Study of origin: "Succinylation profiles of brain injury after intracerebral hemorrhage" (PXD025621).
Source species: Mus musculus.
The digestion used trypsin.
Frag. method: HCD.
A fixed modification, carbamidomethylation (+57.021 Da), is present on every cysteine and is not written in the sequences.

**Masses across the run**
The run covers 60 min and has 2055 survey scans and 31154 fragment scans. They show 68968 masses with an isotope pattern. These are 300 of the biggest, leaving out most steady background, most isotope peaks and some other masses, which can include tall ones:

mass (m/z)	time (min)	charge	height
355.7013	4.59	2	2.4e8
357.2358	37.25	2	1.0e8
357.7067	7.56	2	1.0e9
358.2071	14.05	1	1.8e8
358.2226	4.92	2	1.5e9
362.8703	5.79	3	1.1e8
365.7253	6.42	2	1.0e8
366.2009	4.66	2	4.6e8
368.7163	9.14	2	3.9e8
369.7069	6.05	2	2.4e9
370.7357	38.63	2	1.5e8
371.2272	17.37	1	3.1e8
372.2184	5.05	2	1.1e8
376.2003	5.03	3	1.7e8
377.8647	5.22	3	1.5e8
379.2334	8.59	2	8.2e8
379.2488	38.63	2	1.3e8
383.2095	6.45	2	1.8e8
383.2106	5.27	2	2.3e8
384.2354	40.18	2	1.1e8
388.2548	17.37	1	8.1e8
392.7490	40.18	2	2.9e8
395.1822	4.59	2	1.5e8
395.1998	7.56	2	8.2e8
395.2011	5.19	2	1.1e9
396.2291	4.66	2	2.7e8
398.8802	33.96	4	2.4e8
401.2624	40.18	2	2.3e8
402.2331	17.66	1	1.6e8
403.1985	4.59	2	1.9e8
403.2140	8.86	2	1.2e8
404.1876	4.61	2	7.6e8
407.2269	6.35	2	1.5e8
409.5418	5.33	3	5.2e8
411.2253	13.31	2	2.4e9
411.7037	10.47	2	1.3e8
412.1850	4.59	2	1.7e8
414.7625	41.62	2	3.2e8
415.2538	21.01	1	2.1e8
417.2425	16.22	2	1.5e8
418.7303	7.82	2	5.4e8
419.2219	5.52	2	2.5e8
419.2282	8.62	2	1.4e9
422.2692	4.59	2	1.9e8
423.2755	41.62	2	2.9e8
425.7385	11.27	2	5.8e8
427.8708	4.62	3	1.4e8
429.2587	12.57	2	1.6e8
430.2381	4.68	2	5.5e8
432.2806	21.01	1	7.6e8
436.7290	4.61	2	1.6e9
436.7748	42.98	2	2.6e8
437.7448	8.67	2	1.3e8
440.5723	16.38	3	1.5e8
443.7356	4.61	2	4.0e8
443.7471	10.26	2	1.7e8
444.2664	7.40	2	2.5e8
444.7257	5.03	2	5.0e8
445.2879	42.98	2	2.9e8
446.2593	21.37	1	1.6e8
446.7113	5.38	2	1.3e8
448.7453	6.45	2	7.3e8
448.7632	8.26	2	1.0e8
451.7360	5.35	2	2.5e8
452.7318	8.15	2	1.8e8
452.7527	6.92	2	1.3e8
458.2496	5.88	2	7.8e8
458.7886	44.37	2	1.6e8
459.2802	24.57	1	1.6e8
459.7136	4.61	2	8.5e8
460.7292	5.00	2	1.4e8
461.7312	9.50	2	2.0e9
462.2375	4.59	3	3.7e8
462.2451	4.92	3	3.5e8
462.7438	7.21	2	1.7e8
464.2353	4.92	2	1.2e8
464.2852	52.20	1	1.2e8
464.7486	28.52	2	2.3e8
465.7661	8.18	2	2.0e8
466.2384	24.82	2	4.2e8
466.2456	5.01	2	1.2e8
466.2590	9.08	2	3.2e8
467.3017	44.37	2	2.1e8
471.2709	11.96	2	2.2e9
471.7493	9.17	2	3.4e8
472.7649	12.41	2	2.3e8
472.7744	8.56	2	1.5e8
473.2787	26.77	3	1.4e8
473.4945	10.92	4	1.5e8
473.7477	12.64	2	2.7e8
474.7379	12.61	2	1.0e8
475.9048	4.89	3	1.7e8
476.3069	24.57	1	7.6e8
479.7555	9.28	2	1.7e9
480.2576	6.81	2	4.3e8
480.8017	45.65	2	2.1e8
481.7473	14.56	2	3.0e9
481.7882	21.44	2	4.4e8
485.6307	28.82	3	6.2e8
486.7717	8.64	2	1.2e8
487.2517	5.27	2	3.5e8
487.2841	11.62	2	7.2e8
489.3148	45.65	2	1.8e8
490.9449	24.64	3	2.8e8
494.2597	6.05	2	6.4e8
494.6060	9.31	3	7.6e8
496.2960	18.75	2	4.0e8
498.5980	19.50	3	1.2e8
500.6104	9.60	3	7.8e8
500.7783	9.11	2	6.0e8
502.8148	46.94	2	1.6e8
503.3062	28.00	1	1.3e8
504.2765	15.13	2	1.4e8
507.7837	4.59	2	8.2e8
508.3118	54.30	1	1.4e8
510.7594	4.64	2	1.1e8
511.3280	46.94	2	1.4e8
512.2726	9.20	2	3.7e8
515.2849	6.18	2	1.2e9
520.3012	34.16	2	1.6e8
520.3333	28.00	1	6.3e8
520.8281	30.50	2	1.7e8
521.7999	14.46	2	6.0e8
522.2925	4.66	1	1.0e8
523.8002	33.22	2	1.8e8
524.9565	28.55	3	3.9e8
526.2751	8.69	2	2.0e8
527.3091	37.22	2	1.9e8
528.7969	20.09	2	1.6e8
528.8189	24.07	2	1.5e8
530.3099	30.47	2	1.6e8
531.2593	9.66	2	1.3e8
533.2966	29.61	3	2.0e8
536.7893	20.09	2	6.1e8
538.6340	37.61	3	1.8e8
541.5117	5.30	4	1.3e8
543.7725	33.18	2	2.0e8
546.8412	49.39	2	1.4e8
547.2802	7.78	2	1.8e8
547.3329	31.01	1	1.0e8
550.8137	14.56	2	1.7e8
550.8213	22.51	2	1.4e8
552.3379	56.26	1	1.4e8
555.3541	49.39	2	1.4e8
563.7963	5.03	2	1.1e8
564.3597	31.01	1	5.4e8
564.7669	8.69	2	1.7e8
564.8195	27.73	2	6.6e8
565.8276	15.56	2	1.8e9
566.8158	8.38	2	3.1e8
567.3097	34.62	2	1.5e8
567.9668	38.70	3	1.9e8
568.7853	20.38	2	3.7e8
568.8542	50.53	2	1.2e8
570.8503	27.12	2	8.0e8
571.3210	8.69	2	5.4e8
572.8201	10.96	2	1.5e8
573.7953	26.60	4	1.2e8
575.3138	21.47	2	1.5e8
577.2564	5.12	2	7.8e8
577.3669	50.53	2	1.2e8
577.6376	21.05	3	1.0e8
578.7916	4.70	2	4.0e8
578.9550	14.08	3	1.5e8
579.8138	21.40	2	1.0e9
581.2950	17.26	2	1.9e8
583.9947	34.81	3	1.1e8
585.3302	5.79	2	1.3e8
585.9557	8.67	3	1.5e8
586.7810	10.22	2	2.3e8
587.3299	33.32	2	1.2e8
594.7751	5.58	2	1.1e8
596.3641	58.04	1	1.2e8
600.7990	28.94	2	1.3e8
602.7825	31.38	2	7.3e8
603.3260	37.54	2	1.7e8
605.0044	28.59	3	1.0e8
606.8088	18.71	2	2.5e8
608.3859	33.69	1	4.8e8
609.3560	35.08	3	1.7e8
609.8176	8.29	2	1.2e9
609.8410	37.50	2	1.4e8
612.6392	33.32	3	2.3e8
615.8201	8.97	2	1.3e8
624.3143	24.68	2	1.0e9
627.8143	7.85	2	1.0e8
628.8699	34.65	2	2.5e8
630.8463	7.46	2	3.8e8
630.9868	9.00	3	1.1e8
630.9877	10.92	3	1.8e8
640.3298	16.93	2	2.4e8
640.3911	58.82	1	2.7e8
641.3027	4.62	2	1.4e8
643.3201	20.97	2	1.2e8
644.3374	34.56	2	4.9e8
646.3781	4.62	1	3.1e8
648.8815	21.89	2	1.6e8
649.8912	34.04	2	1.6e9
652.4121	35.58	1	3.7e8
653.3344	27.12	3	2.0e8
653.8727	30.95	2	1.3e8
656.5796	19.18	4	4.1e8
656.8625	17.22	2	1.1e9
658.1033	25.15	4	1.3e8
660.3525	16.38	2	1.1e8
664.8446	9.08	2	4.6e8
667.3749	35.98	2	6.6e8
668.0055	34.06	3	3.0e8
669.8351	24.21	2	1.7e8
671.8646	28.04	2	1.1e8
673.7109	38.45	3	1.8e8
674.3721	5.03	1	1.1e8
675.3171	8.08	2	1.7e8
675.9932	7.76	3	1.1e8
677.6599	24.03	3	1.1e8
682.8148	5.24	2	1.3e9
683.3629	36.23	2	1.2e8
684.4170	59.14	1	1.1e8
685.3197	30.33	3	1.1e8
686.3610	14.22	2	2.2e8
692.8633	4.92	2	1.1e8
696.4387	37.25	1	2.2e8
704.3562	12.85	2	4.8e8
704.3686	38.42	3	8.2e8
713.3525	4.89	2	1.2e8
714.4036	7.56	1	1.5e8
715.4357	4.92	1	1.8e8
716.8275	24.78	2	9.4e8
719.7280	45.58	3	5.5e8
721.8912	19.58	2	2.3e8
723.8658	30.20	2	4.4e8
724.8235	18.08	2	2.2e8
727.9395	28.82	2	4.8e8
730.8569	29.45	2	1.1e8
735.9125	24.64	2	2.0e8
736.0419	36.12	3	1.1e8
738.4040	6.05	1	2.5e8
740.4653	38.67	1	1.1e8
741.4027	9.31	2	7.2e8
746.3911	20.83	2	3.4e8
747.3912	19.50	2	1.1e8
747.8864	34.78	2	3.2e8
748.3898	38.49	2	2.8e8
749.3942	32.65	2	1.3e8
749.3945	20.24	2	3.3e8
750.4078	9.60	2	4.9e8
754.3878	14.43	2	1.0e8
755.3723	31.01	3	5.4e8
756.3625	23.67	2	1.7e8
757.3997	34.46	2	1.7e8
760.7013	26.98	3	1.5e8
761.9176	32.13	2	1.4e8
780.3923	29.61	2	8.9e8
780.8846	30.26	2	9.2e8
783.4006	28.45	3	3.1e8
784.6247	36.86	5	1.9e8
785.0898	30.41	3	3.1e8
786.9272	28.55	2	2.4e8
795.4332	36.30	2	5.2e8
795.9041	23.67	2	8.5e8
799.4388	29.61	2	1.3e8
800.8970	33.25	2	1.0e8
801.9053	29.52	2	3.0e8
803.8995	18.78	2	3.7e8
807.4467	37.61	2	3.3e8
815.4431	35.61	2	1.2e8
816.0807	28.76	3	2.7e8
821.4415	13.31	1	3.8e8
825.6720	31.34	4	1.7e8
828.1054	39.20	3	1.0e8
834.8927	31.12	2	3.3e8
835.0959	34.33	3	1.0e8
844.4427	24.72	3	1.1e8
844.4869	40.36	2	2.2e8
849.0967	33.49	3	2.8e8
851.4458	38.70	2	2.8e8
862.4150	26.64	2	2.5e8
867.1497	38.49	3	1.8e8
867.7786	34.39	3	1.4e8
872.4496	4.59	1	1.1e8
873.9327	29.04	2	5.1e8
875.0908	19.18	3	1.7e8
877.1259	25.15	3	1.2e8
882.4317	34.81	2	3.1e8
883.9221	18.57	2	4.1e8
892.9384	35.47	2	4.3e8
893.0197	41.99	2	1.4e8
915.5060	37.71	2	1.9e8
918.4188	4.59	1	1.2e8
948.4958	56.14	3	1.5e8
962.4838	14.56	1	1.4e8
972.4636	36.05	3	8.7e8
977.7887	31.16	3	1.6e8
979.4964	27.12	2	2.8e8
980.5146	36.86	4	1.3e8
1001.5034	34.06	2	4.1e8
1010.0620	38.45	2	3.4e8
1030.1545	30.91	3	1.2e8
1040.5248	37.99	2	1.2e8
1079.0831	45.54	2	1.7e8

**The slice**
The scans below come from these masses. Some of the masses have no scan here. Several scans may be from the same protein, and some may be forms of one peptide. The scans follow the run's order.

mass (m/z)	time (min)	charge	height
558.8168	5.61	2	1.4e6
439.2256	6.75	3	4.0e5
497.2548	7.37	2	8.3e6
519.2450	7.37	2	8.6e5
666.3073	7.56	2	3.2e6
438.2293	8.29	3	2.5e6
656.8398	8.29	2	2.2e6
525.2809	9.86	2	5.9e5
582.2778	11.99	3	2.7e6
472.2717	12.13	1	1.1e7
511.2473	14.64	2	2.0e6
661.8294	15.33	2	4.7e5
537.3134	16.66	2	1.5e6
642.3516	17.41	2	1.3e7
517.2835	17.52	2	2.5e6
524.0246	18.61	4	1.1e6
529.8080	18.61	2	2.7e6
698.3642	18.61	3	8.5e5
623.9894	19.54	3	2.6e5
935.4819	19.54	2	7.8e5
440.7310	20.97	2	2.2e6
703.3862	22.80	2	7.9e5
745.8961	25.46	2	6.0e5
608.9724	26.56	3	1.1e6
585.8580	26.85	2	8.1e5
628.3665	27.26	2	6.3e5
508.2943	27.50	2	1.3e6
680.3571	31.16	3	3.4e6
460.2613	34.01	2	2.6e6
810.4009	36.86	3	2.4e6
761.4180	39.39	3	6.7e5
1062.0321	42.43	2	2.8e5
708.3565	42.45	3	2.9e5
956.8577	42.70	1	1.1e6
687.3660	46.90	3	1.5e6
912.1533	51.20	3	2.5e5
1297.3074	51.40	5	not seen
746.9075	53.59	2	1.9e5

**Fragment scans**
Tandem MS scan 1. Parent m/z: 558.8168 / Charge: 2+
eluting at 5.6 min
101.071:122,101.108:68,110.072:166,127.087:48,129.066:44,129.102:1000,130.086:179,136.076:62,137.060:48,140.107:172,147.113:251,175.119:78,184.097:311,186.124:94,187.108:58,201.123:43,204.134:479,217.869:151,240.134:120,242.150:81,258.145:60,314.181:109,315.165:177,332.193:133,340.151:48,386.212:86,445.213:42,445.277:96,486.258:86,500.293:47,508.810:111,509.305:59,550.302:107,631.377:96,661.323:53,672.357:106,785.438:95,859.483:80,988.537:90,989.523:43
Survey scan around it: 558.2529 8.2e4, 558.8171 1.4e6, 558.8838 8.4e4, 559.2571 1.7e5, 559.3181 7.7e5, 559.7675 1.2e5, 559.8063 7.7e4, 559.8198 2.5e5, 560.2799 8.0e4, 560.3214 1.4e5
What each peak is: 147.11 -> y1 +K, 204.13 -> y2 +G, 332.19 -> y3 +Q, 445.28 -> y4 +L, 631.38 -> y6 +SV, 859.48 -> y7 +K[Succinyl], 988.54 -> y8 +E, 258.15 -> b2 +KE, 486.26 -> b3 +K[Succinyl], 672.36 -> b5 +SV, 785.44 -> b6 +L, 129.10 -> y1-H2O, 130.09 -> y1-NH3, 186.12 -> y2-H2O, 187.11 -> y2-NH3, 314.18 -> y3-H2O, 315.17 -> y3-NH3, 240.13 -> b2-H2O, 101.11 -> a1, 550.30 -> precursor-NH3 2+, 242.15 -> LQ internal, 101.07 -> Q immonium
Candidate sequences: {"KEK[Succinyl]SVLQGK": "very strong"}
Protein: Plasma membrane calcium-transporting ATPase 1 (Atp2b1, G5E829) (or a close relative)

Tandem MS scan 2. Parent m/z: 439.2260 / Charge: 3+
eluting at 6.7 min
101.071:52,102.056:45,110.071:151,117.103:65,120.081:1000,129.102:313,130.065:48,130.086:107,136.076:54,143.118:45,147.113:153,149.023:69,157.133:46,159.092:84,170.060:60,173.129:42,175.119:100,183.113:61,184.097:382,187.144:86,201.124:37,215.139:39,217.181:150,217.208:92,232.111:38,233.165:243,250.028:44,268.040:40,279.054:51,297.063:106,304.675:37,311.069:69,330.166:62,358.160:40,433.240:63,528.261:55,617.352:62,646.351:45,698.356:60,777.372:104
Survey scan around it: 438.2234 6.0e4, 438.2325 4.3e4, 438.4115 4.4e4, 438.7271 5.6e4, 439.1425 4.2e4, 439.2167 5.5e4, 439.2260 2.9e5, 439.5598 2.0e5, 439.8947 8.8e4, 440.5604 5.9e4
What each peak is: 147.11 -> y1 +K, 433.24 -> y4 +GTQ, 698.36 -> y7 +AGH, 528.26 -> y9 2+ +K[Succinyl]E, 129.10 -> y1-H2O, 130.09 -> y1-NH3, 233.17 -> a2, 330.17 -> K[Succinyl]E-CO internal, 358.16 -> K[Succinyl]E internal, 101.07 -> Q immonium, 102.06 -> E immonium, 110.07 -> H immonium, 120.08 -> F immonium
Candidate sequences: {"FLK[Succinyl]EAGHGTQK": "strong"}
Protein: Plasma membrane calcium-transporting ATPase 1 (Atp2b1, G5E829)

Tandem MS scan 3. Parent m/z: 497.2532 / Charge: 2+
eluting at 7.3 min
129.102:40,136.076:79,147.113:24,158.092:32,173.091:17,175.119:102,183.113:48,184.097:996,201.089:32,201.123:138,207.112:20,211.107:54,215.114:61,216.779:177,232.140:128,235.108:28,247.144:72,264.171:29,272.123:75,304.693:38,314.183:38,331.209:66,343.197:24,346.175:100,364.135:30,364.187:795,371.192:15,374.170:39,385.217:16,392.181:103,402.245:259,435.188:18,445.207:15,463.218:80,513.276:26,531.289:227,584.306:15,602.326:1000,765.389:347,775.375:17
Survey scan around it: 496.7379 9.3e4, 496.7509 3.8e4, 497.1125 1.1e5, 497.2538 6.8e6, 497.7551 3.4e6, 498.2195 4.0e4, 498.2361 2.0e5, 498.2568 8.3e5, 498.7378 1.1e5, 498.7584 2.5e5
What each peak is: 175.12 -> y1 +R, 232.14 -> y2 +G, 331.21 -> y3 +V, 402.25 -> y4 +A, 531.29 -> y5 +E, 602.33 -> y6 +A, 765.39 -> y7 +Y, 392.18 -> b2 +K[Succinyl]Y, 463.22 -> b3 +A, 158.09 -> y1-NH3, 215.11 -> y2-NH3, 314.18 -> y3-NH3, 385.22 -> y4-NH3, 513.28 -> y5-H2O, 374.17 -> b2-H2O, 445.21 -> b3-H2O, 201.12 -> a1, 364.19 -> a2, 173.09 -> AE-CO internal, 201.09 -> AE internal, 207.11 -> YA-CO internal, 235.11 -> YA internal, 272.12 -> AEA internal, 371.19 -> AEAV internal, 435.19 -> YAEA internal, 136.08 -> Y immonium
Candidate sequences: {"K[Succinyl]YAEAVGR": "very strong"}
Protein: Phosphoglycerate kinase 1 (Pgk1, P09411)

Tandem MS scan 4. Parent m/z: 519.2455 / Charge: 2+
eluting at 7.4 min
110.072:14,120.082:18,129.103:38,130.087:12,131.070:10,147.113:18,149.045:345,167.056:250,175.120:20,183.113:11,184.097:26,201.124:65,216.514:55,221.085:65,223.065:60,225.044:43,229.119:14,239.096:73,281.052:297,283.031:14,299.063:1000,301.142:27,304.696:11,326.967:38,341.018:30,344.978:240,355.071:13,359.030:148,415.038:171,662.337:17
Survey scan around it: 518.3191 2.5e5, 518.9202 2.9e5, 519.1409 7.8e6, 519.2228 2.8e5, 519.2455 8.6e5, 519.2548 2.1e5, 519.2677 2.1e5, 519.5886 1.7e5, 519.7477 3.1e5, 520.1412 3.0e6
What each peak is: 147.11 -> y1 +K, 662.34 -> y5, 229.12 -> b2 +DL, 129.10 -> y1-H2O, 130.09 -> y1-NH3, 201.12 -> a2
Candidate sequences: {"DLM[Oxidation]SK[Succinyl]AEK": "strong"}
Protein: Phosphoglycerate kinase 1 (Pgk1, P09411)

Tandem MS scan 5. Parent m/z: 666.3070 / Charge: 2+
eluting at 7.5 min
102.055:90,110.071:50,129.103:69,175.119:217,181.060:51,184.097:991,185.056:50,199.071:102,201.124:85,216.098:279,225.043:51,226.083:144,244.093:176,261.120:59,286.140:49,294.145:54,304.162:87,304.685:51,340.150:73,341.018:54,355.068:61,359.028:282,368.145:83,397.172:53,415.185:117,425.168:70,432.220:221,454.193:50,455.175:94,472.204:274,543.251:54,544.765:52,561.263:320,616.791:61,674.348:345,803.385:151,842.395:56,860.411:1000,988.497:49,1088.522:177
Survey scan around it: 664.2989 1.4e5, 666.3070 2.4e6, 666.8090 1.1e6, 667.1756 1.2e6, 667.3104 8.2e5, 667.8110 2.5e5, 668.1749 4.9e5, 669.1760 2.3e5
What each peak is: 175.12 -> y1 +R, 304.16 -> y2 +E, 432.22 -> y3 +Q, 561.26 -> y4 +E, 674.35 -> y5 +I, 803.39 -> y6 +E, 860.41 -> y7 +G, 1088.52 -> y8 +K[Succinyl], 544.77 -> y8 2+, 244.09 -> b2 +NE, 472.20 -> b3 +K[Succinyl], 543.25 -> y4-H2O, 842.40 -> y7-H2O, 226.08 -> b2-H2O, 454.19 -> b3-H2O, 455.18 -> b3-NH3, 216.10 -> a2, 286.14 -> K[Succinyl]G internal, 397.17 -> EK[Succinyl]G-H2O internal, 415.19 -> EK[Succinyl]G internal, 102.06 -> E immonium
Candidate sequences: {"NEK[Succinyl]GEIEQER": "very strong"}
Protein: Plasma membrane calcium-transporting ATPase 1 (Atp2b1, G5E829) (or a close relative)

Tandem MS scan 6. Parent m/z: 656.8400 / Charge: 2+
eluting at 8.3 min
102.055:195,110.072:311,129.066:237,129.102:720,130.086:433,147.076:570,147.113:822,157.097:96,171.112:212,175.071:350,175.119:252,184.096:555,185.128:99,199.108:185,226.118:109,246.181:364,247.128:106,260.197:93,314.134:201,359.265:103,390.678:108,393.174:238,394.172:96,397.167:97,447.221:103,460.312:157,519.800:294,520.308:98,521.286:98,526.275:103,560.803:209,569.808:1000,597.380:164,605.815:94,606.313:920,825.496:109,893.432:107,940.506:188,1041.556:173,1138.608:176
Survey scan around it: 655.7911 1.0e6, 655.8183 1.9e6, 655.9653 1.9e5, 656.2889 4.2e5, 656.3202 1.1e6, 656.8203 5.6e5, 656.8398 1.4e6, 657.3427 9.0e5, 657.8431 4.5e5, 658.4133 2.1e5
What each peak is: 147.11 -> y1 +K, 246.18 -> y2 +V, 359.27 -> y3 +L, 460.31 -> y4 +T, 940.51 -> y7 +DK[Succinyl]H, 1041.56 -> y8 +T, 521.29 -> y8 2+, 1138.61 -> y9 +P, 569.81 -> y9 2+, 175.07 -> b2 +SS, 129.10 -> y1-H2O, 130.09 -> y1-NH3, 560.80 -> y9-H2O 2+, 147.08 -> a2, 171.11 -> PT-CO internal, 199.11 -> PT internal, 314.13 -> PTD internal, 110.07 -> H immonium
Candidate sequences: {"SSPTDK[Succinyl]HTLVK": "very strong"}
Protein: Plasma membrane calcium-transporting ATPase 1 (Atp2b1, G5E829) (or a close relative)

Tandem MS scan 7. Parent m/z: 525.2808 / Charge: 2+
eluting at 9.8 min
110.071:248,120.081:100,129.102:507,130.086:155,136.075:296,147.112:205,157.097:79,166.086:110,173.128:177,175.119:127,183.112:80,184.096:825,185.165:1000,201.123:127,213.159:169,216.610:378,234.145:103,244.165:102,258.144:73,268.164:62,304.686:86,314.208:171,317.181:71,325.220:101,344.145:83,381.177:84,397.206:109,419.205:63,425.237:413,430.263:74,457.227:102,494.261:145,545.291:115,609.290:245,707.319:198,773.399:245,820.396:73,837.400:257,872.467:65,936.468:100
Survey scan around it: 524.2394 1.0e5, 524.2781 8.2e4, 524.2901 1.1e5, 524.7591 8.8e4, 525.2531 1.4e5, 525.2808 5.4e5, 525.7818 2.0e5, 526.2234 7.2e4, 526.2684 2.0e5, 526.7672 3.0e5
What each peak is: 147.11 -> y1 +K, 234.15 -> y2 +S, 381.18 -> y3 +M[Oxidation], 494.26 -> y4 +L, 609.29 -> y5 +D, 837.40 -> y6 +K[Succinyl], 419.21 -> y6 2+, 936.47 -> y7 +V, 213.16 -> b2 +IV, 129.10 -> y1-H2O, 130.09 -> y1-NH3, 317.18 -> y3-CH4SO, 430.26 -> y4-CH4SO, 545.29 -> y5-CH4SO, 773.40 -> y6-CH4SO, 872.47 -> y7-CH4SO, 185.17 -> a2, 457.23 -> K[Succinyl]DL internal
Candidate sequences: {"IVK[Succinyl]DLM[Oxidation]SK": "very strong"}
Protein: Phosphoglycerate kinase 1 (Pgk1, P09411)

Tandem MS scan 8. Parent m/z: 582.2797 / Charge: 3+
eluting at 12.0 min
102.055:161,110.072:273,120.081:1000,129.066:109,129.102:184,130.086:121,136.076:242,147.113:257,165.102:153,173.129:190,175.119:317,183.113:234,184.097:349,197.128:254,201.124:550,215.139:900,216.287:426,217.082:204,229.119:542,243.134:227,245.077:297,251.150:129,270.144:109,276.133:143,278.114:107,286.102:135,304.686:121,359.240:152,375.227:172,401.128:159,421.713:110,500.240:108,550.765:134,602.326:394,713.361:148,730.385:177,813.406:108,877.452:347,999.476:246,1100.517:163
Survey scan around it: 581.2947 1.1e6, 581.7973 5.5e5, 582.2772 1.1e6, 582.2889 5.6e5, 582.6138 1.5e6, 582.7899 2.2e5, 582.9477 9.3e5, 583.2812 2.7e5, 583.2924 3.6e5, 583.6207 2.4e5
What each peak is: 147.11 -> y1 +K, 375.23 -> y2 +K[Succinyl], 813.41 -> y6, 999.48 -> y8 +GE, 500.24 -> y8 2+, 1100.52 -> y9 +T, 550.77 -> y9 2+, 229.12 -> b2 +ID, 129.10 -> y1-H2O, 130.09 -> y1-NH3, 201.12 -> a2, 102.06 -> E immonium, 110.07 -> H immonium
Candidate sequences: {"IDESSLTGESDHVK[Succinyl]K": "strong"}
Protein: Plasma membrane calcium-transporting ATPase 1 (Atp2b1, G5E829) (or a close relative)

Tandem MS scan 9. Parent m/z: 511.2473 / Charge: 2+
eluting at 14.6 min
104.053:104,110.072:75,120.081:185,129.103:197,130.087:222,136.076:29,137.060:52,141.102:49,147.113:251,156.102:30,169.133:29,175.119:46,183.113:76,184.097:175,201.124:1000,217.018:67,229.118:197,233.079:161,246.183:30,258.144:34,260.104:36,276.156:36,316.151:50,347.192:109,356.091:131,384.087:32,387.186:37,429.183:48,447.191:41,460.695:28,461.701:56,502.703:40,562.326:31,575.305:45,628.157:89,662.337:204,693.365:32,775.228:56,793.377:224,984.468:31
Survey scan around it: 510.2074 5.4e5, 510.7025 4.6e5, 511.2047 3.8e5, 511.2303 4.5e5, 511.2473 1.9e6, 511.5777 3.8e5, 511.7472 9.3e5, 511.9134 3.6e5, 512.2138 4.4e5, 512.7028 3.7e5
Relative to scan 4, the neutral mass is about 16.00 Da lighter. Shared peaks include scan 4's b2, y1 and y5.
What each peak is: 147.11 -> y1 +K, 276.16 -> y2 +E, 347.19 -> y3 +A, 575.31 -> y4 +K[Succinyl], 662.34 -> y5 +S, 793.38 -> y6 +M, 229.12 -> b2 +DL, 447.19 -> b4 +MS, 129.10 -> y1-H2O, 130.09 -> y1-NH3, 258.14 -> y2-H2O, 429.18 -> b4-H2O, 201.12 -> a2, 316.15 -> SK[Succinyl] internal, 387.19 -> SK[Succinyl]A internal, 104.05 -> M immonium
Candidate sequences: {"DLMSK[Succinyl]AEK": "very strong"}
Protein: Phosphoglycerate kinase 1 (Pgk1, P09411)

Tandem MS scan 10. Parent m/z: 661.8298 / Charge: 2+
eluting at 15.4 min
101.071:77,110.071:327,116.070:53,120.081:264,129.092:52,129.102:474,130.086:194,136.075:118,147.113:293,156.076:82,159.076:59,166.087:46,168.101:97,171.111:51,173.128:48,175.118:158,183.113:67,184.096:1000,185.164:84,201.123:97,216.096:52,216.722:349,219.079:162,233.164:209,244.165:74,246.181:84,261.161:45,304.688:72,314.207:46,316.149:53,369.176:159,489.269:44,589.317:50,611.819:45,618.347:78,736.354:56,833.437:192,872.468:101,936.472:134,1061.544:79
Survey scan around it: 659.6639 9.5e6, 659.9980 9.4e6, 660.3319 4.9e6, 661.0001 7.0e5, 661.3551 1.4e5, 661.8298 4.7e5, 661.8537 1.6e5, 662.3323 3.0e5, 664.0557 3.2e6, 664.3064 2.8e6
What each peak is: 147.11 -> y1 +K, 246.18 -> y2 +V, 589.32 -> y5 +DEV, 736.35 -> y6 +M[Oxidation], 936.47 -> y8 +SL, 159.08 -> b2 +GT, 129.10 -> y1-H2O, 130.09 -> y1-NH3, 872.47 -> y8-CH4SO, 369.18 -> b3-H2O
Candidate sequences: {"GTK[Succinyl]SLM[Oxidation]DEVVK": "very strong"}
Protein: Phosphoglycerate kinase 1 (Pgk1, P09411)

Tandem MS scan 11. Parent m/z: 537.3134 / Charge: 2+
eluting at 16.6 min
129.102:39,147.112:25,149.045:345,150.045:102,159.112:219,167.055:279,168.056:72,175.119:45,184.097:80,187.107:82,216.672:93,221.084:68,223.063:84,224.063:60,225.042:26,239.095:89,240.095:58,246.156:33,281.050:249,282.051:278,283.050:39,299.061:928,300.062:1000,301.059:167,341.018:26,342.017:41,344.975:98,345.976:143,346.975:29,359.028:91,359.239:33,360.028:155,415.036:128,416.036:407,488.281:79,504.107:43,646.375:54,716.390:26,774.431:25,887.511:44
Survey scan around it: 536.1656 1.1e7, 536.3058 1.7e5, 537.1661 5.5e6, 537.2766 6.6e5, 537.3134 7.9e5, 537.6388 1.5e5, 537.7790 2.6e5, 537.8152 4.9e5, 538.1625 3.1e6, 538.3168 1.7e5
What each peak is: 147.11 -> y1 +K, 646.38 -> y5, 774.43 -> y6 +Q, 887.51 -> y7 +L, 187.11 -> b2 +SV, 129.10 -> y1-H2O, 159.11 -> a2
Candidate sequences: {"SVLQGK[Succinyl]LTK": "strong"}
Protein: Plasma membrane calcium-transporting ATPase 1 (Atp2b1, G5E829) (or a close relative)

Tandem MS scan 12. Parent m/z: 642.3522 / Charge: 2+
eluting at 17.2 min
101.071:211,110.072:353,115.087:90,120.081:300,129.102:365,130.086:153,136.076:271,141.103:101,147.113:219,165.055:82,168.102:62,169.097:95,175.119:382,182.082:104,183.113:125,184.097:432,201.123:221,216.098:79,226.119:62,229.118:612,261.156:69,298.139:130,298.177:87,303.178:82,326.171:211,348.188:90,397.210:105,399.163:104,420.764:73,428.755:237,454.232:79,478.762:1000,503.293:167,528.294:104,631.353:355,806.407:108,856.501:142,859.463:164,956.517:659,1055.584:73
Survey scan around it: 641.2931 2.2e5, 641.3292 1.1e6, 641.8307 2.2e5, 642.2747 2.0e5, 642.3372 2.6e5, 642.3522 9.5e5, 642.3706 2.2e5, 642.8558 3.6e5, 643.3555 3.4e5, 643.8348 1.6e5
What each peak is: 175.12 -> y1 +R, 303.18 -> y2 +Q, 503.29 -> y4 +SI, 631.35 -> y5 +Q, 859.46 -> y6 +K[Succinyl], 956.52 -> y7 +P, 478.76 -> y7 2+, 1055.58 -> y8 +V, 528.29 -> y8 2+, 229.12 -> b2 +LD, 201.12 -> a2, 216.10 -> QS internal, 298.18 -> PK[Succinyl]-CO internal, 326.17 -> PK[Succinyl] internal, 454.23 -> PK[Succinyl]Q internal, 101.07 -> Q immonium
Candidate sequences: {"LDVPK[Succinyl]QSIQR": "very strong"}
Protein: Actin-related protein 2/3 complex subunit 1A (Arpc1a, Q9R0Q6)

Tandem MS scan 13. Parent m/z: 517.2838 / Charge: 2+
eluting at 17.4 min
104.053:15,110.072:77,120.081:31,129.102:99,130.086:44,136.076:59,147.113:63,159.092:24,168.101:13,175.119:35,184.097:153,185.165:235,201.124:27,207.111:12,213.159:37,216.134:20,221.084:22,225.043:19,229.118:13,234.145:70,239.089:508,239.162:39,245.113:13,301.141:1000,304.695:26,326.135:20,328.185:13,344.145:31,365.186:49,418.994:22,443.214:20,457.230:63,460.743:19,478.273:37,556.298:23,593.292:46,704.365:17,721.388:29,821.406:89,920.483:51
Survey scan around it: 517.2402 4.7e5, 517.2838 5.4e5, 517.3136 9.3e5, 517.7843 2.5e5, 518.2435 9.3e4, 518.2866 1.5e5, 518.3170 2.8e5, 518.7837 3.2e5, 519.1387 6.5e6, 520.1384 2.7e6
Against scan 7, this peptide measures about 15.99 Da lighter. Recurring here: scan 7's b2, y1 and y2. Moved by the same mass: that scan's y3 to 365.19, y4 to 478.27, y5 to 593.29, y6 to 821.41, y7 to 920.48.
What each peak is: 147.11 -> y1 +K, 234.15 -> y2 +S, 365.19 -> y3 +M, 478.27 -> y4 +L, 593.29 -> y5 +D, 821.41 -> y6 +K[Succinyl], 920.48 -> y7 +V, 460.74 -> y7 2+, 213.16 -> b2 +IV, 556.30 -> b4 +K[Succinyl]D, 129.10 -> y1-H2O, 130.09 -> y1-NH3, 216.13 -> y2-H2O, 185.17 -> a2, 443.21 -> VK[Succinyl]D internal, 457.23 -> K[Succinyl]DL internal, 104.05 -> M immonium
Candidate sequences: {"IVK[Succinyl]DLMSK": "very strong"}
Protein: Phosphoglycerate kinase 1 (Pgk1, P09411)

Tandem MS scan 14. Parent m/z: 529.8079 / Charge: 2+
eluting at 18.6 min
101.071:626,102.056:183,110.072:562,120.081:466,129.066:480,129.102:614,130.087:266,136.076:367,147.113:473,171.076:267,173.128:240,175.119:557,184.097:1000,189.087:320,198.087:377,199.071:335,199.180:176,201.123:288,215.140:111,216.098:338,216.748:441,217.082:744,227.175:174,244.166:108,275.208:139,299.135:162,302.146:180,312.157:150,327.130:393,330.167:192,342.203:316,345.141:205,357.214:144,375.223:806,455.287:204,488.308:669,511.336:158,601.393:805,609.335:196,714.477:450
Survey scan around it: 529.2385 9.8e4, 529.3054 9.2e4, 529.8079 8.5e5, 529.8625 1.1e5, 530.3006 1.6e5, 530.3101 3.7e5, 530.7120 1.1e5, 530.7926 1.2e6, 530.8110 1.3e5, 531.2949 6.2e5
What each peak is: 147.11 -> y1 +K, 375.22 -> y2 +K[Succinyl], 488.31 -> y3 +L, 601.39 -> y4 +I, 714.48 -> y5 +I, 129.07 -> b2 +GA, 216.10 -> b3 +S, 345.14 -> b4 +E, 129.10 -> y1-H2O, 130.09 -> y1-NH3, 357.21 -> y2-H2O, 198.09 -> b3-H2O, 327.13 -> b4-H2O, 101.07 -> a2, 189.09 -> SE-CO internal, 199.07 -> SE-H2O internal, 199.18 -> II-CO internal, 217.08 -> SE internal, 227.18 -> II internal, 312.16 -> SEI-H2O internal, 330.17 -> SEI internal, 342.20 -> LK[Succinyl] internal, 455.29 -> ILK[Succinyl] internal, 102.06 -> E immonium
Candidate sequences: {"GASEIILK[Succinyl]K": "weak", "GASEILLK[Succinyl]K": "weak"}
Leucine and isoleucine cannot be told apart here.
Protein: Plasma membrane calcium-transporting ATPase 1 (Atp2b1, G5E829)

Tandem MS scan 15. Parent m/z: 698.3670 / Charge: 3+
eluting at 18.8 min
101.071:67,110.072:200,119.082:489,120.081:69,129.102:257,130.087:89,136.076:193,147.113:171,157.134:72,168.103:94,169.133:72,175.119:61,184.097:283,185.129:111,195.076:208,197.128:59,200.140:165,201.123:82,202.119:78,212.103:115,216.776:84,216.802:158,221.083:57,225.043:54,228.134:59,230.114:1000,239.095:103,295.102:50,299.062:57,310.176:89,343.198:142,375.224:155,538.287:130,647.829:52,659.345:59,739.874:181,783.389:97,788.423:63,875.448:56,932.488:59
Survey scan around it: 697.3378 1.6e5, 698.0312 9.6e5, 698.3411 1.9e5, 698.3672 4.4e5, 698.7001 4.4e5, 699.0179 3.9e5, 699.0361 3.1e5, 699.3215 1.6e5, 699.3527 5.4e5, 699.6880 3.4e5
What each peak is: 147.11 -> y1 +K, 375.22 -> y2 +K[Succinyl], 538.29 -> y3 +Y, 788.42 -> y5 +HI, 739.87 -> y11 2+, 783.39 -> y12 2+ +S, 875.45 -> y14 2+ +AL, 230.11 -> b2 +TQ, 343.20 -> b3 +I, 129.10 -> y1-H2O, 130.09 -> y1-NH3, 212.10 -> b2-H2O, 202.12 -> a2, 157.13 -> IA-CO internal, 185.13 -> IA internal, 201.12 -> LS internal, 101.07 -> Q immonium, 110.07 -> H immonium, 136.08 -> Y immonium
Candidate sequences: {"TQIALSPNNHEVHIYK[Succinyl]K selected as M+1": "strong"}
Protein: Actin-related protein 2/3 complex subunit 1A (Arpc1a, Q9R0Q6)

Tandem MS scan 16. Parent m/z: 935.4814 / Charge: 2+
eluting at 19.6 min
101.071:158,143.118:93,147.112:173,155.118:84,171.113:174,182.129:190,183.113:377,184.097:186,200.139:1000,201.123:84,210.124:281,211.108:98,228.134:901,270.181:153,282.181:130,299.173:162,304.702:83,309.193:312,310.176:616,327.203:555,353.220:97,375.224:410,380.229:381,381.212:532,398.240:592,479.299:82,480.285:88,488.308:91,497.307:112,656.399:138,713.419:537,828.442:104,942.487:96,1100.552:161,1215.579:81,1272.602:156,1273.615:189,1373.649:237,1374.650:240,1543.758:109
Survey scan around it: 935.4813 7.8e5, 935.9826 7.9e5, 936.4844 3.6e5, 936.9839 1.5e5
What each peak is: 147.11 -> y1 +K, 375.22 -> y2 +K[Succinyl], 488.31 -> y3 +L, 656.40 -> y5 +PA, 713.42 -> y6 +G, 828.44 -> y7 +D, 942.49 -> y8 +N, 1100.55 -> y10 +GT, 1215.58 -> y11 +D, 1272.60 -> y12 +G, 1373.65 -> y13 +T, 1543.76 -> y15 +AV, 228.13 -> b2 +QV, 327.20 -> b3 +V, 398.24 -> b4 +A, 497.31 -> b5 +V, 210.12 -> b2-H2O, 211.11 -> b2-NH3, 309.19 -> b3-H2O, 310.18 -> b3-NH3, 380.23 -> b4-H2O, 381.21 -> b4-NH3, 479.30 -> b5-H2O, 480.29 -> b5-NH3, 101.07 -> a1, 200.14 -> a2, 143.12 -> VA-CO internal, 171.11 -> VA internal, 183.11 -> VT-H2O internal, 201.12 -> VT internal, 270.18 -> VVA internal, 282.18 -> PAL internal, 1273.62 -> y12 isotope, 1374.65 -> y13 isotope
Candidate sequences: {"QVVAVTGDGTNDGPALK[Succinyl]K": "very strong"}
Protein: Plasma membrane calcium-transporting ATPase 1 (Atp2b1, G5E829) (or a close relative)

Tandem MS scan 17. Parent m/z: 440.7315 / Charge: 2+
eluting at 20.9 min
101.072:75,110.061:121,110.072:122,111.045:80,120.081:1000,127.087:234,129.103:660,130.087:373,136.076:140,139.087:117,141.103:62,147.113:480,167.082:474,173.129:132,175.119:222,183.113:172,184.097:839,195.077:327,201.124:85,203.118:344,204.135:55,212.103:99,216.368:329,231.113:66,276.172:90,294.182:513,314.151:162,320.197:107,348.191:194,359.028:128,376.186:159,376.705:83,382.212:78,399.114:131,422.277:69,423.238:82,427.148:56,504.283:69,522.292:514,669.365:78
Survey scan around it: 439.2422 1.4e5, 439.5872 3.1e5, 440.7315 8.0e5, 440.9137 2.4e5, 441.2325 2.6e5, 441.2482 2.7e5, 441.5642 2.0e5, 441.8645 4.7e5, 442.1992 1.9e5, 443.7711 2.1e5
What each peak is: no ion series assigned
Candidate sequences: none found

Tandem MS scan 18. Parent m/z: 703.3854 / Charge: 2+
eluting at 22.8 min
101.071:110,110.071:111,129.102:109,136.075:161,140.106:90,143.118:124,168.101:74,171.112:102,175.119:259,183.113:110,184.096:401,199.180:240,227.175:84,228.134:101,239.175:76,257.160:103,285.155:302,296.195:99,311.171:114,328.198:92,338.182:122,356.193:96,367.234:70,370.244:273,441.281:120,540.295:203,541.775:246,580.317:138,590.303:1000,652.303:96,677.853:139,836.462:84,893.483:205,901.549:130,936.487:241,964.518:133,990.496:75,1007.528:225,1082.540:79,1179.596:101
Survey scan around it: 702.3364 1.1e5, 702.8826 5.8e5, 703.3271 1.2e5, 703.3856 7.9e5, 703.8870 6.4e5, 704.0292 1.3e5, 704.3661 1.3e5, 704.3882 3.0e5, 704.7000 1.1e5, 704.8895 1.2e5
What each peak is: 175.12 -> y1 +R, 1082.54 -> y9, 541.78 -> y9 2+, 1179.60 -> y10 +P, 590.30 -> y10 2+, 227.18 -> b2 +IL, 199.18 -> a2, 228.13 -> GGL internal
Candidate sequences: {"ILPPEK[Succinyl]EGGLPR": "strong"}
Protein: Plasma membrane calcium-transporting ATPase 1 (Atp2b1, G5E829)

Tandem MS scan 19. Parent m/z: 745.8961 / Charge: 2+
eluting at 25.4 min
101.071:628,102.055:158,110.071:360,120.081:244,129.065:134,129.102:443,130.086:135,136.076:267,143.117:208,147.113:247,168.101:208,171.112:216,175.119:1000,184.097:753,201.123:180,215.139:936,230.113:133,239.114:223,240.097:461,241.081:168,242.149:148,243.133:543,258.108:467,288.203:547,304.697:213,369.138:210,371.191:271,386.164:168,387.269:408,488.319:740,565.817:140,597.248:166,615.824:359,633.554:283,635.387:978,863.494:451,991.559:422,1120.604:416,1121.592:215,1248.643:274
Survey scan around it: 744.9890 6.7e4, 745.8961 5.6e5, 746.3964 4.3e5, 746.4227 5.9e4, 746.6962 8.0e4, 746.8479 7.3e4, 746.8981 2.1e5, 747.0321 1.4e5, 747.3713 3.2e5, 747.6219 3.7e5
What each peak is: 175.12 -> y1 +R, 288.20 -> y2 +I, 387.27 -> y3 +V, 488.32 -> y4 +T, 635.39 -> y5 +F, 863.49 -> y6 +K[Succinyl], 991.56 -> y7 +Q, 1120.60 -> y8 +E, 1248.64 -> y9 +Q, 243.13 -> b2 +IE, 371.19 -> b3 +Q, 615.82 -> y9-H2O 2+, 215.14 -> a2, 201.12 -> TV internal, 230.11 -> EQ-CO internal, 240.10 -> EQ-H2O internal, 258.11 -> EQ internal, 386.16 -> QEQ internal, 101.07 -> Q immonium, 102.06 -> E immonium, 120.08 -> F immonium
Candidate sequences: {"IEQEQK[Succinyl]FTVIR": "very strong"}
Protein: Plasma membrane calcium-transporting ATPase 1 (Atp2b1, G5E829)

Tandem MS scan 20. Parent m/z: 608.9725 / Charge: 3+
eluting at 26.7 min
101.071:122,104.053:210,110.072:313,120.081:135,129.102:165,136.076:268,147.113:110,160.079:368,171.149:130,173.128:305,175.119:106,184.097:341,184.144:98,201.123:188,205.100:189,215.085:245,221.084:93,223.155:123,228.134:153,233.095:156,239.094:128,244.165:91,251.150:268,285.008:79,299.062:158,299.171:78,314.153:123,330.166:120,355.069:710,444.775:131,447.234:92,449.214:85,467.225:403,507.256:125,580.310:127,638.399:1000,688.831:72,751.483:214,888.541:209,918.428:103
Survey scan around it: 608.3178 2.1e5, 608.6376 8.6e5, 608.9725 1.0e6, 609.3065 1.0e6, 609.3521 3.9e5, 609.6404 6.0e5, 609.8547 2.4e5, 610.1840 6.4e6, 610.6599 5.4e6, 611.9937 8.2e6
What each peak is: 147.11 -> y1 +K, 447.23 -> y3 +HY, 918.43 -> y6 +NEK[Succinyl], 233.10 -> b2 +MT, 129.10 -> y1-H2O, 507.26 -> y7-H2O 2+, 688.83 -> y10-NH3 2+, 215.09 -> b2-H2O, 314.15 -> b3-H2O, 205.10 -> a2, 299.17 -> VQA internal, 101.07 -> Q immonium, 104.05 -> M immonium, 110.07 -> H immonium, 136.08 -> Y immonium
Candidate sequences: {"MTVVQAYINEK[Succinyl]HYK selected as M+1": "weak"}
Protein: Plasma membrane calcium-transporting ATPase 1 (Atp2b1, G5E829), if the peptide is right

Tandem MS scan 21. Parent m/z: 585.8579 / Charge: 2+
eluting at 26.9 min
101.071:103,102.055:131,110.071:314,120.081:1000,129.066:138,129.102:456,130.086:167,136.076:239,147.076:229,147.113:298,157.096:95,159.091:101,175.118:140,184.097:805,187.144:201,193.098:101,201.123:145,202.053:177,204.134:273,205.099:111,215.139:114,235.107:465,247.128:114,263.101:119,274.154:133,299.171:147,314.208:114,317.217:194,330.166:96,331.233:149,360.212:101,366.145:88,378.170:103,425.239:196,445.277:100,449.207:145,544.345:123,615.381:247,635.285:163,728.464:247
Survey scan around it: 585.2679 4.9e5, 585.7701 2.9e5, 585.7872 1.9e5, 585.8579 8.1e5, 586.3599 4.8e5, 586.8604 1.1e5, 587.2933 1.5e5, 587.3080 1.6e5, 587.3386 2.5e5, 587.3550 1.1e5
What each peak is: 147.11 -> y1 +K, 204.13 -> y2 +G, 317.22 -> y3 +I, 445.28 -> y4 +Q, 544.35 -> y5 +V, 615.38 -> y6 +A, 728.46 -> y7 +L, 215.14 -> b2 +LT, 129.10 -> y1-H2O, 130.09 -> y1-NH3, 425.24 -> b3-H2O, 187.14 -> a2, 299.17 -> AVQ internal, 101.07 -> Q immonium
Candidate sequences: {"LTK[Succinyl]LAVQIGK": "very strong"}
Protein: Plasma membrane calcium-transporting ATPase 1 (Atp2b1, G5E829) (or a close relative)

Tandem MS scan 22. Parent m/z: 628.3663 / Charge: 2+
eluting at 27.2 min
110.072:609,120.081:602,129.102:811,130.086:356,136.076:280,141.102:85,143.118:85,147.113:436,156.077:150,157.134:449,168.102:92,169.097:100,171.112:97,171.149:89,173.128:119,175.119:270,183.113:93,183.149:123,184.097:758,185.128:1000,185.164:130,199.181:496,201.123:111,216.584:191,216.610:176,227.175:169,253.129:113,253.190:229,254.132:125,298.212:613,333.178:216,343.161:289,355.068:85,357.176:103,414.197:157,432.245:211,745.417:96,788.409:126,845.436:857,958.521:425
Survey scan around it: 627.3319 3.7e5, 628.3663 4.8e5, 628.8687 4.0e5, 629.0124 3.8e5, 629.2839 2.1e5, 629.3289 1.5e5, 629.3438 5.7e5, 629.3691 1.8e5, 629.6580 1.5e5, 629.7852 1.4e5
What each peak is: 147.11 -> y1 +K, 333.18 -> y3 +AD, 432.25 -> y4 +V, 788.41 -> y7 +GAK[Succinyl], 845.44 -> y8 +G, 958.52 -> y9 +L, 185.13 -> b2 +LA, 298.21 -> b3 +I, 129.10 -> y1-H2O, 130.09 -> y1-NH3, 157.13 -> a2, 143.12 -> LG-CO internal, 171.11 -> LG internal, 199.18 -> IL-CO internal, 227.18 -> IL internal, 357.18 -> GAK[Succinyl] internal, 414.20 -> GGAK[Succinyl] internal
Candidate sequences: {"LAILGGAK[Succinyl]VADK": "strong"}
Protein: Phosphoglycerate kinase 1 (Pgk1, P09411)

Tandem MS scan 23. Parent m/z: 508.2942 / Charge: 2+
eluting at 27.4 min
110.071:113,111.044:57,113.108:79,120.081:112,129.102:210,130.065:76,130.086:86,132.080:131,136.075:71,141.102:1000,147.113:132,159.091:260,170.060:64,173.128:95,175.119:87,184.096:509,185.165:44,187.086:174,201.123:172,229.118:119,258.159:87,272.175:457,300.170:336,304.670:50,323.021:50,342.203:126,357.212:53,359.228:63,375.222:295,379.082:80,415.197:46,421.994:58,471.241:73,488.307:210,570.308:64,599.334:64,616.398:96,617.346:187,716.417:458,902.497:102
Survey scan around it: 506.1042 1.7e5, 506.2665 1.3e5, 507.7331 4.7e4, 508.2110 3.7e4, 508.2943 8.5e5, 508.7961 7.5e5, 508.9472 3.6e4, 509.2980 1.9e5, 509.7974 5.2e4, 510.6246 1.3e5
What each peak is: 147.11 -> y1 +K, 375.22 -> y2 +K[Succinyl], 488.31 -> y3 +L, 617.35 -> y4 +E, 716.42 -> y5 +V, 902.50 -> y6 +W, 300.17 -> b2 +IW, 129.10 -> y1-H2O, 130.09 -> y1-NH3, 357.21 -> y2-H2O, 599.33 -> y4-H2O, 272.18 -> a2, 342.20 -> VEL internal, 415.20 -> WVE internal, 471.24 -> ELK[Succinyl] internal, 159.09 -> W immonium
Candidate sequences: {"IWVELK[Succinyl]K": "very strong"}
Protein: CCA tRNA nucleotidyltransferase 1, mitochondrial (Trnt1, Q8K1J6)

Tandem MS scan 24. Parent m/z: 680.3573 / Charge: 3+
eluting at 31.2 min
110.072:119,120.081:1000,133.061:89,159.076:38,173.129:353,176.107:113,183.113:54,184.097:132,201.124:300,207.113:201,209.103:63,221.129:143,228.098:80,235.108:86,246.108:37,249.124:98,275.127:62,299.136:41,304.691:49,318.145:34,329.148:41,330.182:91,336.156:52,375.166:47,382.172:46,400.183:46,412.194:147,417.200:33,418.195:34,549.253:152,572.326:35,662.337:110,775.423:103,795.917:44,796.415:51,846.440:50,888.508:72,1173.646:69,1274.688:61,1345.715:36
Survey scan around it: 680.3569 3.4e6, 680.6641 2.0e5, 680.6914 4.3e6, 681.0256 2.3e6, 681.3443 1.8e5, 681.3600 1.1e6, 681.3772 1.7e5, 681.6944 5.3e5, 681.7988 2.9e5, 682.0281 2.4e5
What each peak is: no ion series assigned
Candidate sequences: not identified

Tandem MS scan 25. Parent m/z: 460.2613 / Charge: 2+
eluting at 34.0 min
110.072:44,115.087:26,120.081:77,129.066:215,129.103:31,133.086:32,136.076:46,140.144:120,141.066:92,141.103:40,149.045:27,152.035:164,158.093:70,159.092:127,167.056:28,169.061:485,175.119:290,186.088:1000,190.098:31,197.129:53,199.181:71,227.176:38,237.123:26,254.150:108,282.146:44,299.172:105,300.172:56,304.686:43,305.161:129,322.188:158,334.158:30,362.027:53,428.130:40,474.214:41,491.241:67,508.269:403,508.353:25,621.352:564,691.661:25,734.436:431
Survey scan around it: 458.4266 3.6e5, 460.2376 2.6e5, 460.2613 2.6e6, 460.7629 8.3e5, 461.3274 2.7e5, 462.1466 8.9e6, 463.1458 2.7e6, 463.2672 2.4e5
What each peak is: 175.12 -> y1 +R, 322.19 -> y2 +F, 508.27 -> y3 +W, 621.35 -> y4 +L, 734.44 -> y5 +I, 186.09 -> b2 +GQ, 299.17 -> b3 +I, 305.16 -> y2-NH3, 491.24 -> y3-NH3, 169.06 -> b2-NH3, 282.15 -> b3-NH3, 158.09 -> a2, 199.18 -> IL-CO internal, 227.18 -> IL internal, 300.17 -> LW internal, 334.16 -> WF internal, 120.08 -> F immonium, 159.09 -> W immonium
Candidate sequences: {"GQILWFR": "strong"}
Protein: Plasma membrane calcium-transporting ATPase 1 (Atp2b1, G5E829) (or a close relative)

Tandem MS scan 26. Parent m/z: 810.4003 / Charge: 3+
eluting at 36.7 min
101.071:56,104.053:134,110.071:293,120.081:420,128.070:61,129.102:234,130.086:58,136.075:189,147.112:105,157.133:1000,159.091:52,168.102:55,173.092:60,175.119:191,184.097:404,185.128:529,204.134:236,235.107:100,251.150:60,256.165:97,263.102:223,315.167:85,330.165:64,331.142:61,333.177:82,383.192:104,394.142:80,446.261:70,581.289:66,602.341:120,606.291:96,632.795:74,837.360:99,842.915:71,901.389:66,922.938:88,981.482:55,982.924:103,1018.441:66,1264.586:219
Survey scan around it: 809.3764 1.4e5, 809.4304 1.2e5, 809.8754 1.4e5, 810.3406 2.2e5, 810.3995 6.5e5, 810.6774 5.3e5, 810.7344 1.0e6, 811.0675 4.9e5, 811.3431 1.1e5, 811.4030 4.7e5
What each peak is: 147.11 -> y1 +K, 204.13 -> y2 +G, 333.18 -> y3 +E, 446.26 -> y4 +L, 606.29 -> y5 +C, 1264.59 -> y11, 632.80 -> y11 2+, 842.92 -> y15 2+, 922.94 -> y16 2+ +C, 185.13 -> b2 +AI, 256.17 -> b3 +A, 129.10 -> y1-H2O, 130.09 -> y1-NH3, 315.17 -> y3-H2O, 157.13 -> a2, 173.09 -> AT internal, 235.11 -> DF-CO internal, 251.15 -> LH internal, 263.10 -> DF internal, 330.17 -> TK[Succinyl] internal, 331.14 -> CGI internal, 110.07 -> H immonium, 120.08 -> F immonium
Candidate sequences: {"AIATK[Succinyl]CGILHPGEDFLCLEGK": "very strong"}
Protein: Plasma membrane calcium-transporting ATPase 1 (Atp2b1, G5E829)

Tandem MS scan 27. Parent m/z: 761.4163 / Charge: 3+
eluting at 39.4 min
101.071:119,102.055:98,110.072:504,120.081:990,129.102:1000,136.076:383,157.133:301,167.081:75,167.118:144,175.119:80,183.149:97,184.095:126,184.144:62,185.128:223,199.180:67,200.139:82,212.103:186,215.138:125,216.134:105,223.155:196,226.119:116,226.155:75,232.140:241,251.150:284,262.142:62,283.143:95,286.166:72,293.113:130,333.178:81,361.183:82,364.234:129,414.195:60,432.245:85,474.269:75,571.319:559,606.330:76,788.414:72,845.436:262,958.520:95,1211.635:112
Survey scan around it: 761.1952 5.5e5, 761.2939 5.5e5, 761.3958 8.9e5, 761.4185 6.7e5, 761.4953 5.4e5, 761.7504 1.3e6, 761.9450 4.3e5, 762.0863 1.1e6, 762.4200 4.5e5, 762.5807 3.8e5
Relative to scan 22, the neutral mass is about 1026.51 Da heavier. Recurring here: that scan's y3, y4, y7, y8 and y9. Shifted by that mass: that scan's b2 to 1211.64 (b11 here).
What each peak is: 262.14 -> y2 +DK, 333.18 -> y3 +A, 432.25 -> y4 +V, 788.41 -> y7 +GAK[Succinyl], 845.44 -> y8 +G, 958.52 -> y9 +L, 185.13 -> b2 +AL, 1211.64 -> b11, 606.33 -> b11 2+, 129.10 -> y1-H2O, 167.12 -> b2-H2O, 157.13 -> a2, 414.20 -> GGAK[Succinyl] internal, 102.06 -> E immonium, 120.08 -> F immonium
Candidate sequences: {"ALESPERPFLAILGGAK[Succinyl]VADK": "strong"}
Protein: Phosphoglycerate kinase 1 (Pgk1, P09411)

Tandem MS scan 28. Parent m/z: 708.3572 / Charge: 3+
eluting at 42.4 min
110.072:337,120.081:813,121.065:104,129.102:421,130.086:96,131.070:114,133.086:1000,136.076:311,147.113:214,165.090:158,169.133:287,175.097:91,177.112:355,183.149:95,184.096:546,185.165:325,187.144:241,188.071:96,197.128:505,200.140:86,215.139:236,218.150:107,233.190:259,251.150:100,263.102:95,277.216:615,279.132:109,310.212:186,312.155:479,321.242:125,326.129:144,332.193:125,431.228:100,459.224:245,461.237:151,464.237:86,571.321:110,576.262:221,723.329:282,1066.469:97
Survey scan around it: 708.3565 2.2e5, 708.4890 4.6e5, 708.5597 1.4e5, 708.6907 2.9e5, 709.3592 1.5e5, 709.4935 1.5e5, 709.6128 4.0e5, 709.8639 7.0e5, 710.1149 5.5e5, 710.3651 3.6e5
What each peak is: 147.11 -> y1 +K, 218.15 -> y2 +A, 332.19 -> y3 +N, 461.24 -> y4 +E, 576.26 -> y5 +D, 723.33 -> y6 +F, 1066.47 -> y8 +DK[Succinyl], 215.14 -> b2 +IT, 129.10 -> y1-H2O, 130.09 -> y1-NH3, 200.14 -> y2-H2O, 197.13 -> b2-H2O, 310.21 -> b3-H2O, 187.14 -> a2, 312.16 -> PVD internal, 459.22 -> PVDF internal, 120.08 -> F immonium
Candidate sequences: {"ITLPVDFVTADK[Succinyl]FDENAK": "strong"}
Protein: Phosphoglycerate kinase 1 (Pgk1, P09411)

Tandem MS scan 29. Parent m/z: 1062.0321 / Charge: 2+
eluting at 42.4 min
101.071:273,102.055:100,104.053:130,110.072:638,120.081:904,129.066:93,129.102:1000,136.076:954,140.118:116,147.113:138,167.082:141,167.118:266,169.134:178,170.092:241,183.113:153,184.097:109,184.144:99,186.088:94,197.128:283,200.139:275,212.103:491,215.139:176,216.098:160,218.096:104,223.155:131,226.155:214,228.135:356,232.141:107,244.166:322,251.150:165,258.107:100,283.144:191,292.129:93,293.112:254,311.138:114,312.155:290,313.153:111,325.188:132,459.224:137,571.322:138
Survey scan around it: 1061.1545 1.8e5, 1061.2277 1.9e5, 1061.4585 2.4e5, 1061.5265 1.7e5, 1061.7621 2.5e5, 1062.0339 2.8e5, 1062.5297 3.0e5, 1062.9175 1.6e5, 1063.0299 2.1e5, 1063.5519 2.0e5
What each peak is: 215.14 -> b2 +IT, 197.13 -> b2-H2O, 102.06 -> E immonium, 120.08 -> F immonium
Candidate sequences: {"ITLPVDFVTADKFDENAK[Succinyl]": "weak"}
Protein: Phosphoglycerate kinase 1 (Pgk1, P09411), if the peptide is right

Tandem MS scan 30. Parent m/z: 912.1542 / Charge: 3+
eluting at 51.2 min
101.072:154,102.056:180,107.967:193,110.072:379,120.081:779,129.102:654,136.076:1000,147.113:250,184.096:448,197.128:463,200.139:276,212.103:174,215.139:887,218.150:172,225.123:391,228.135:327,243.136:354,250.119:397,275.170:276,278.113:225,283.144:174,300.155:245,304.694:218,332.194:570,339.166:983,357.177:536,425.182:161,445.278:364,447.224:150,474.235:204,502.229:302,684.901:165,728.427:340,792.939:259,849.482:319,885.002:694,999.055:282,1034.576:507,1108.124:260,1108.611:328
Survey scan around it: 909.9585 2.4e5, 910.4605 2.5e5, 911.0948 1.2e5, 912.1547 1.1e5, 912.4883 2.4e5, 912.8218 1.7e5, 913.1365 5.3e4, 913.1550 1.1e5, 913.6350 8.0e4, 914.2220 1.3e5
What each peak is: 147.11 -> y1 +K, 218.15 -> y2 +A, 275.17 -> y3 +G, 332.19 -> y4 +G, 445.28 -> y5 +L, 684.90 -> y13 2+, 728.43 -> y14 2+ +S, 792.94 -> y15 2+ +E, 849.48 -> y16 2+ +L, 885.00 -> y17 2+ +A, 999.06 -> y18 2+ +K[Succinyl], 1034.58 -> y19 2+ +A, 1108.12 -> y20 2+ +F, 243.14 -> b2 +EL, 357.18 -> b3 +N, 129.10 -> y1-H2O, 200.14 -> y2-H2O, 225.12 -> b2-H2O, 339.17 -> b3-H2O, 502.23 -> b4-H2O, 102.06 -> a1, 215.14 -> a2, 228.14 -> LN internal, 250.12 -> NY-CO internal, 278.11 -> NY internal, 300.16 -> AK[Succinyl] internal, 425.18 -> NYF internal, 447.22 -> FAK[Succinyl] internal, 120.08 -> F immonium, 136.08 -> Y immonium
Candidate sequences: {"ELNYFAK[Succinyl]ALESPERPFLAILGGAK": "very strong"}
Protein: Phosphoglycerate kinase 1 (Pgk1, P09411)

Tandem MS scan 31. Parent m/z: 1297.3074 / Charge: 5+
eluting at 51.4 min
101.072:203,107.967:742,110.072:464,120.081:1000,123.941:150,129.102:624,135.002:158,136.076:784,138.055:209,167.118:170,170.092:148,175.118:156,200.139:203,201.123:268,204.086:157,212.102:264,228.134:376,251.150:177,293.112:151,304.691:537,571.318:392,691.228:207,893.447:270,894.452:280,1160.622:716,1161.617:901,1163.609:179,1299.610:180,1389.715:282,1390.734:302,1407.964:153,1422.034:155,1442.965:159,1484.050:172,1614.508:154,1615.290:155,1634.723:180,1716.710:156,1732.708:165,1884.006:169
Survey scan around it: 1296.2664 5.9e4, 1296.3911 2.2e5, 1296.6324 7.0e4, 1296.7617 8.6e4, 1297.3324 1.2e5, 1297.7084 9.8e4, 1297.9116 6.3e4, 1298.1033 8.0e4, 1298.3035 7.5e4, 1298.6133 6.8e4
What each peak is: no ion series assigned
Candidate sequences: no confident match

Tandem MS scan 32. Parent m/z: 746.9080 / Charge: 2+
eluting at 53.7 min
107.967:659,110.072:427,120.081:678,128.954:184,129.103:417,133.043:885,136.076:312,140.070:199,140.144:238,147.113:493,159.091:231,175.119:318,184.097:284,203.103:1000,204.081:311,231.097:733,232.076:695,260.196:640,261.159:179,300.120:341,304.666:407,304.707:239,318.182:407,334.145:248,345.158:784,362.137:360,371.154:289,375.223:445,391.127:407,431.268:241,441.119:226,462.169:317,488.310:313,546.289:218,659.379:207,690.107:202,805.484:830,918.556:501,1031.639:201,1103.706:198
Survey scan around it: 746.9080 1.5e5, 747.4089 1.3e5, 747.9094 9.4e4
What each peak is: 147.11 -> y1 +K, 260.20 -> y2 +L, 375.22 -> y3 +D, 488.31 -> y4 +L, 805.48 -> y7 +GFL, 918.56 -> y8 +L, 1031.64 -> y9 +L, 231.10 -> b2 +TE, 391.13 -> b3 +C, 462.17 -> b4 +A, 129.10 -> y1-H2O, 203.10 -> a2, 204.08 -> CA-CO internal, 232.08 -> CA internal, 261.16 -> FL internal, 318.18 -> LGF internal, 345.16 -> CAL internal, 431.27 -> LLGF internal, 120.08 -> F immonium, 133.04 -> C(cam) immonium
Candidate sequences: {"TECALLGFLLDLK": "very strong"}
Protein: Plasma membrane calcium-transporting ATPase 1 (Atp2b1, G5E829)

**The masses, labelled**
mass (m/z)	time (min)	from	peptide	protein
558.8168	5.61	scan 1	KEK[Succinyl]SVLQGK	Atp2b1 (or a close relative)
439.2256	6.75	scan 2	FLK[Succinyl]EAGHGTQK	Atp2b1
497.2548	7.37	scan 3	K[Succinyl]YAEAVGR	Pgk1
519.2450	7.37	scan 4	DLM[Oxidation]SK[Succinyl]AEK	Pgk1
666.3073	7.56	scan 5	NEK[Succinyl]GEIEQER	Atp2b1 (or a close relative)
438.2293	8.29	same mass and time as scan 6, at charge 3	SSPTDK[Succinyl]HTLVK	Atp2b1 (or a close relative)
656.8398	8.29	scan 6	SSPTDK[Succinyl]HTLVK	Atp2b1 (or a close relative)
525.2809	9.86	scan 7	IVK[Succinyl]DLM[Oxidation]SK	Pgk1
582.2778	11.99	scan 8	IDESSLTGESDHVK[Succinyl]K	Atp2b1 (or a close relative)
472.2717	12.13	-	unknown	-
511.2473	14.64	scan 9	DLMSK[Succinyl]AEK	Pgk1
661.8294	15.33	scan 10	GTK[Succinyl]SLM[Oxidation]DEVVK	Pgk1
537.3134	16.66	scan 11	SVLQGK[Succinyl]LTK	Atp2b1 (or a close relative)
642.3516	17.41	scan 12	LDVPK[Succinyl]QSIQR	Arpc1a
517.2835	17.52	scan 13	IVK[Succinyl]DLMSK	Pgk1
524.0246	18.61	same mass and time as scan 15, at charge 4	TQIALSPNNHEVHIYK[Succinyl]K selected as M+1	Arpc1a
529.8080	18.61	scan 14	GASEIILK[Succinyl]K (I or L uncertain)	Atp2b1
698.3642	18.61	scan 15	TQIALSPNNHEVHIYK[Succinyl]K selected as M+1	Arpc1a
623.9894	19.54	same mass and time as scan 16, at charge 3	QVVAVTGDGTNDGPALK[Succinyl]K	Atp2b1 (or a close relative)
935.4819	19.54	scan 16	QVVAVTGDGTNDGPALK[Succinyl]K	Atp2b1 (or a close relative)
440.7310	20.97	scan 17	unknown	-
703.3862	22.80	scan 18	ILPPEK[Succinyl]EGGLPR	Atp2b1
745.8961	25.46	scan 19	IEQEQK[Succinyl]FTVIR	Atp2b1
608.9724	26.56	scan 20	MTVVQAYINEK[Succinyl]HYK selected as M+1 (only a guess)	Atp2b1, if the peptide is right
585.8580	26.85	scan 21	LTK[Succinyl]LAVQIGK	Atp2b1 (or a close relative)
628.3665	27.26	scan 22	LAILGGAK[Succinyl]VADK	Pgk1
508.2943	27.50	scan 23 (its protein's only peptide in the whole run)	IWVELK[Succinyl]K	Trnt1 (rests on one peptide)
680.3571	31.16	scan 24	unknown	-
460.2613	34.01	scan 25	GQILWFR	Atp2b1 (or a close relative)
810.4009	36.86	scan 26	AIATK[Succinyl]CGILHPGEDFLCLEGK	Atp2b1
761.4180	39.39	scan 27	ALESPERPFLAILGGAK[Succinyl]VADK	Pgk1
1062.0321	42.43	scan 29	ITLPVDFVTADKFDENAK[Succinyl] (uncertain)	Pgk1, if the peptide is right
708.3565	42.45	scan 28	ITLPVDFVTADK[Succinyl]FDENAK	Pgk1
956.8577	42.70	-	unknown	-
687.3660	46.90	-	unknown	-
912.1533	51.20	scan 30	ELNYFAK[Succinyl]ALESPERPFLAILGGAK	Pgk1
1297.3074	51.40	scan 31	unknown	-
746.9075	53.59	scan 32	TECALLGFLLDLK	Atp2b1

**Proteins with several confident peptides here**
- Scans 1, 2, 5, 6, 8, 11, 14, 16, 18, 19, 21, 25, 26 and 32: 14 peptides of Plasma membrane calcium-transporting ATPase 1 (Atp2b1, G5E829). These scans cover residues 188-198, 238-252, 357-375, 528-539, 545-557, 602-610, 717-737, 745-754, 768-778, 790-807, 1068-1078 and 1103-1109 of its 1220 residues. 8 of the peptides could also come from a close relative. Scan 20 may belong here too.
- Scans 3, 4, 7, 9, 10, 13, 22, 27, 28 and 30: 8 peptides of Phosphoglycerate kinase 1 (Pgk1, P09411). These scans cover residues 193-220, 265-275, 280-297, 323-330 and 351-361 of its 417 residues. Scan 29 may belong here too.
- Scans 12 and 15: 2 peptides of Actin-related protein 2/3 complex subunit 1A (Arpc1a, Q9R0Q6). These scans cover residues 21-37 and 286-295 of its 370 residues.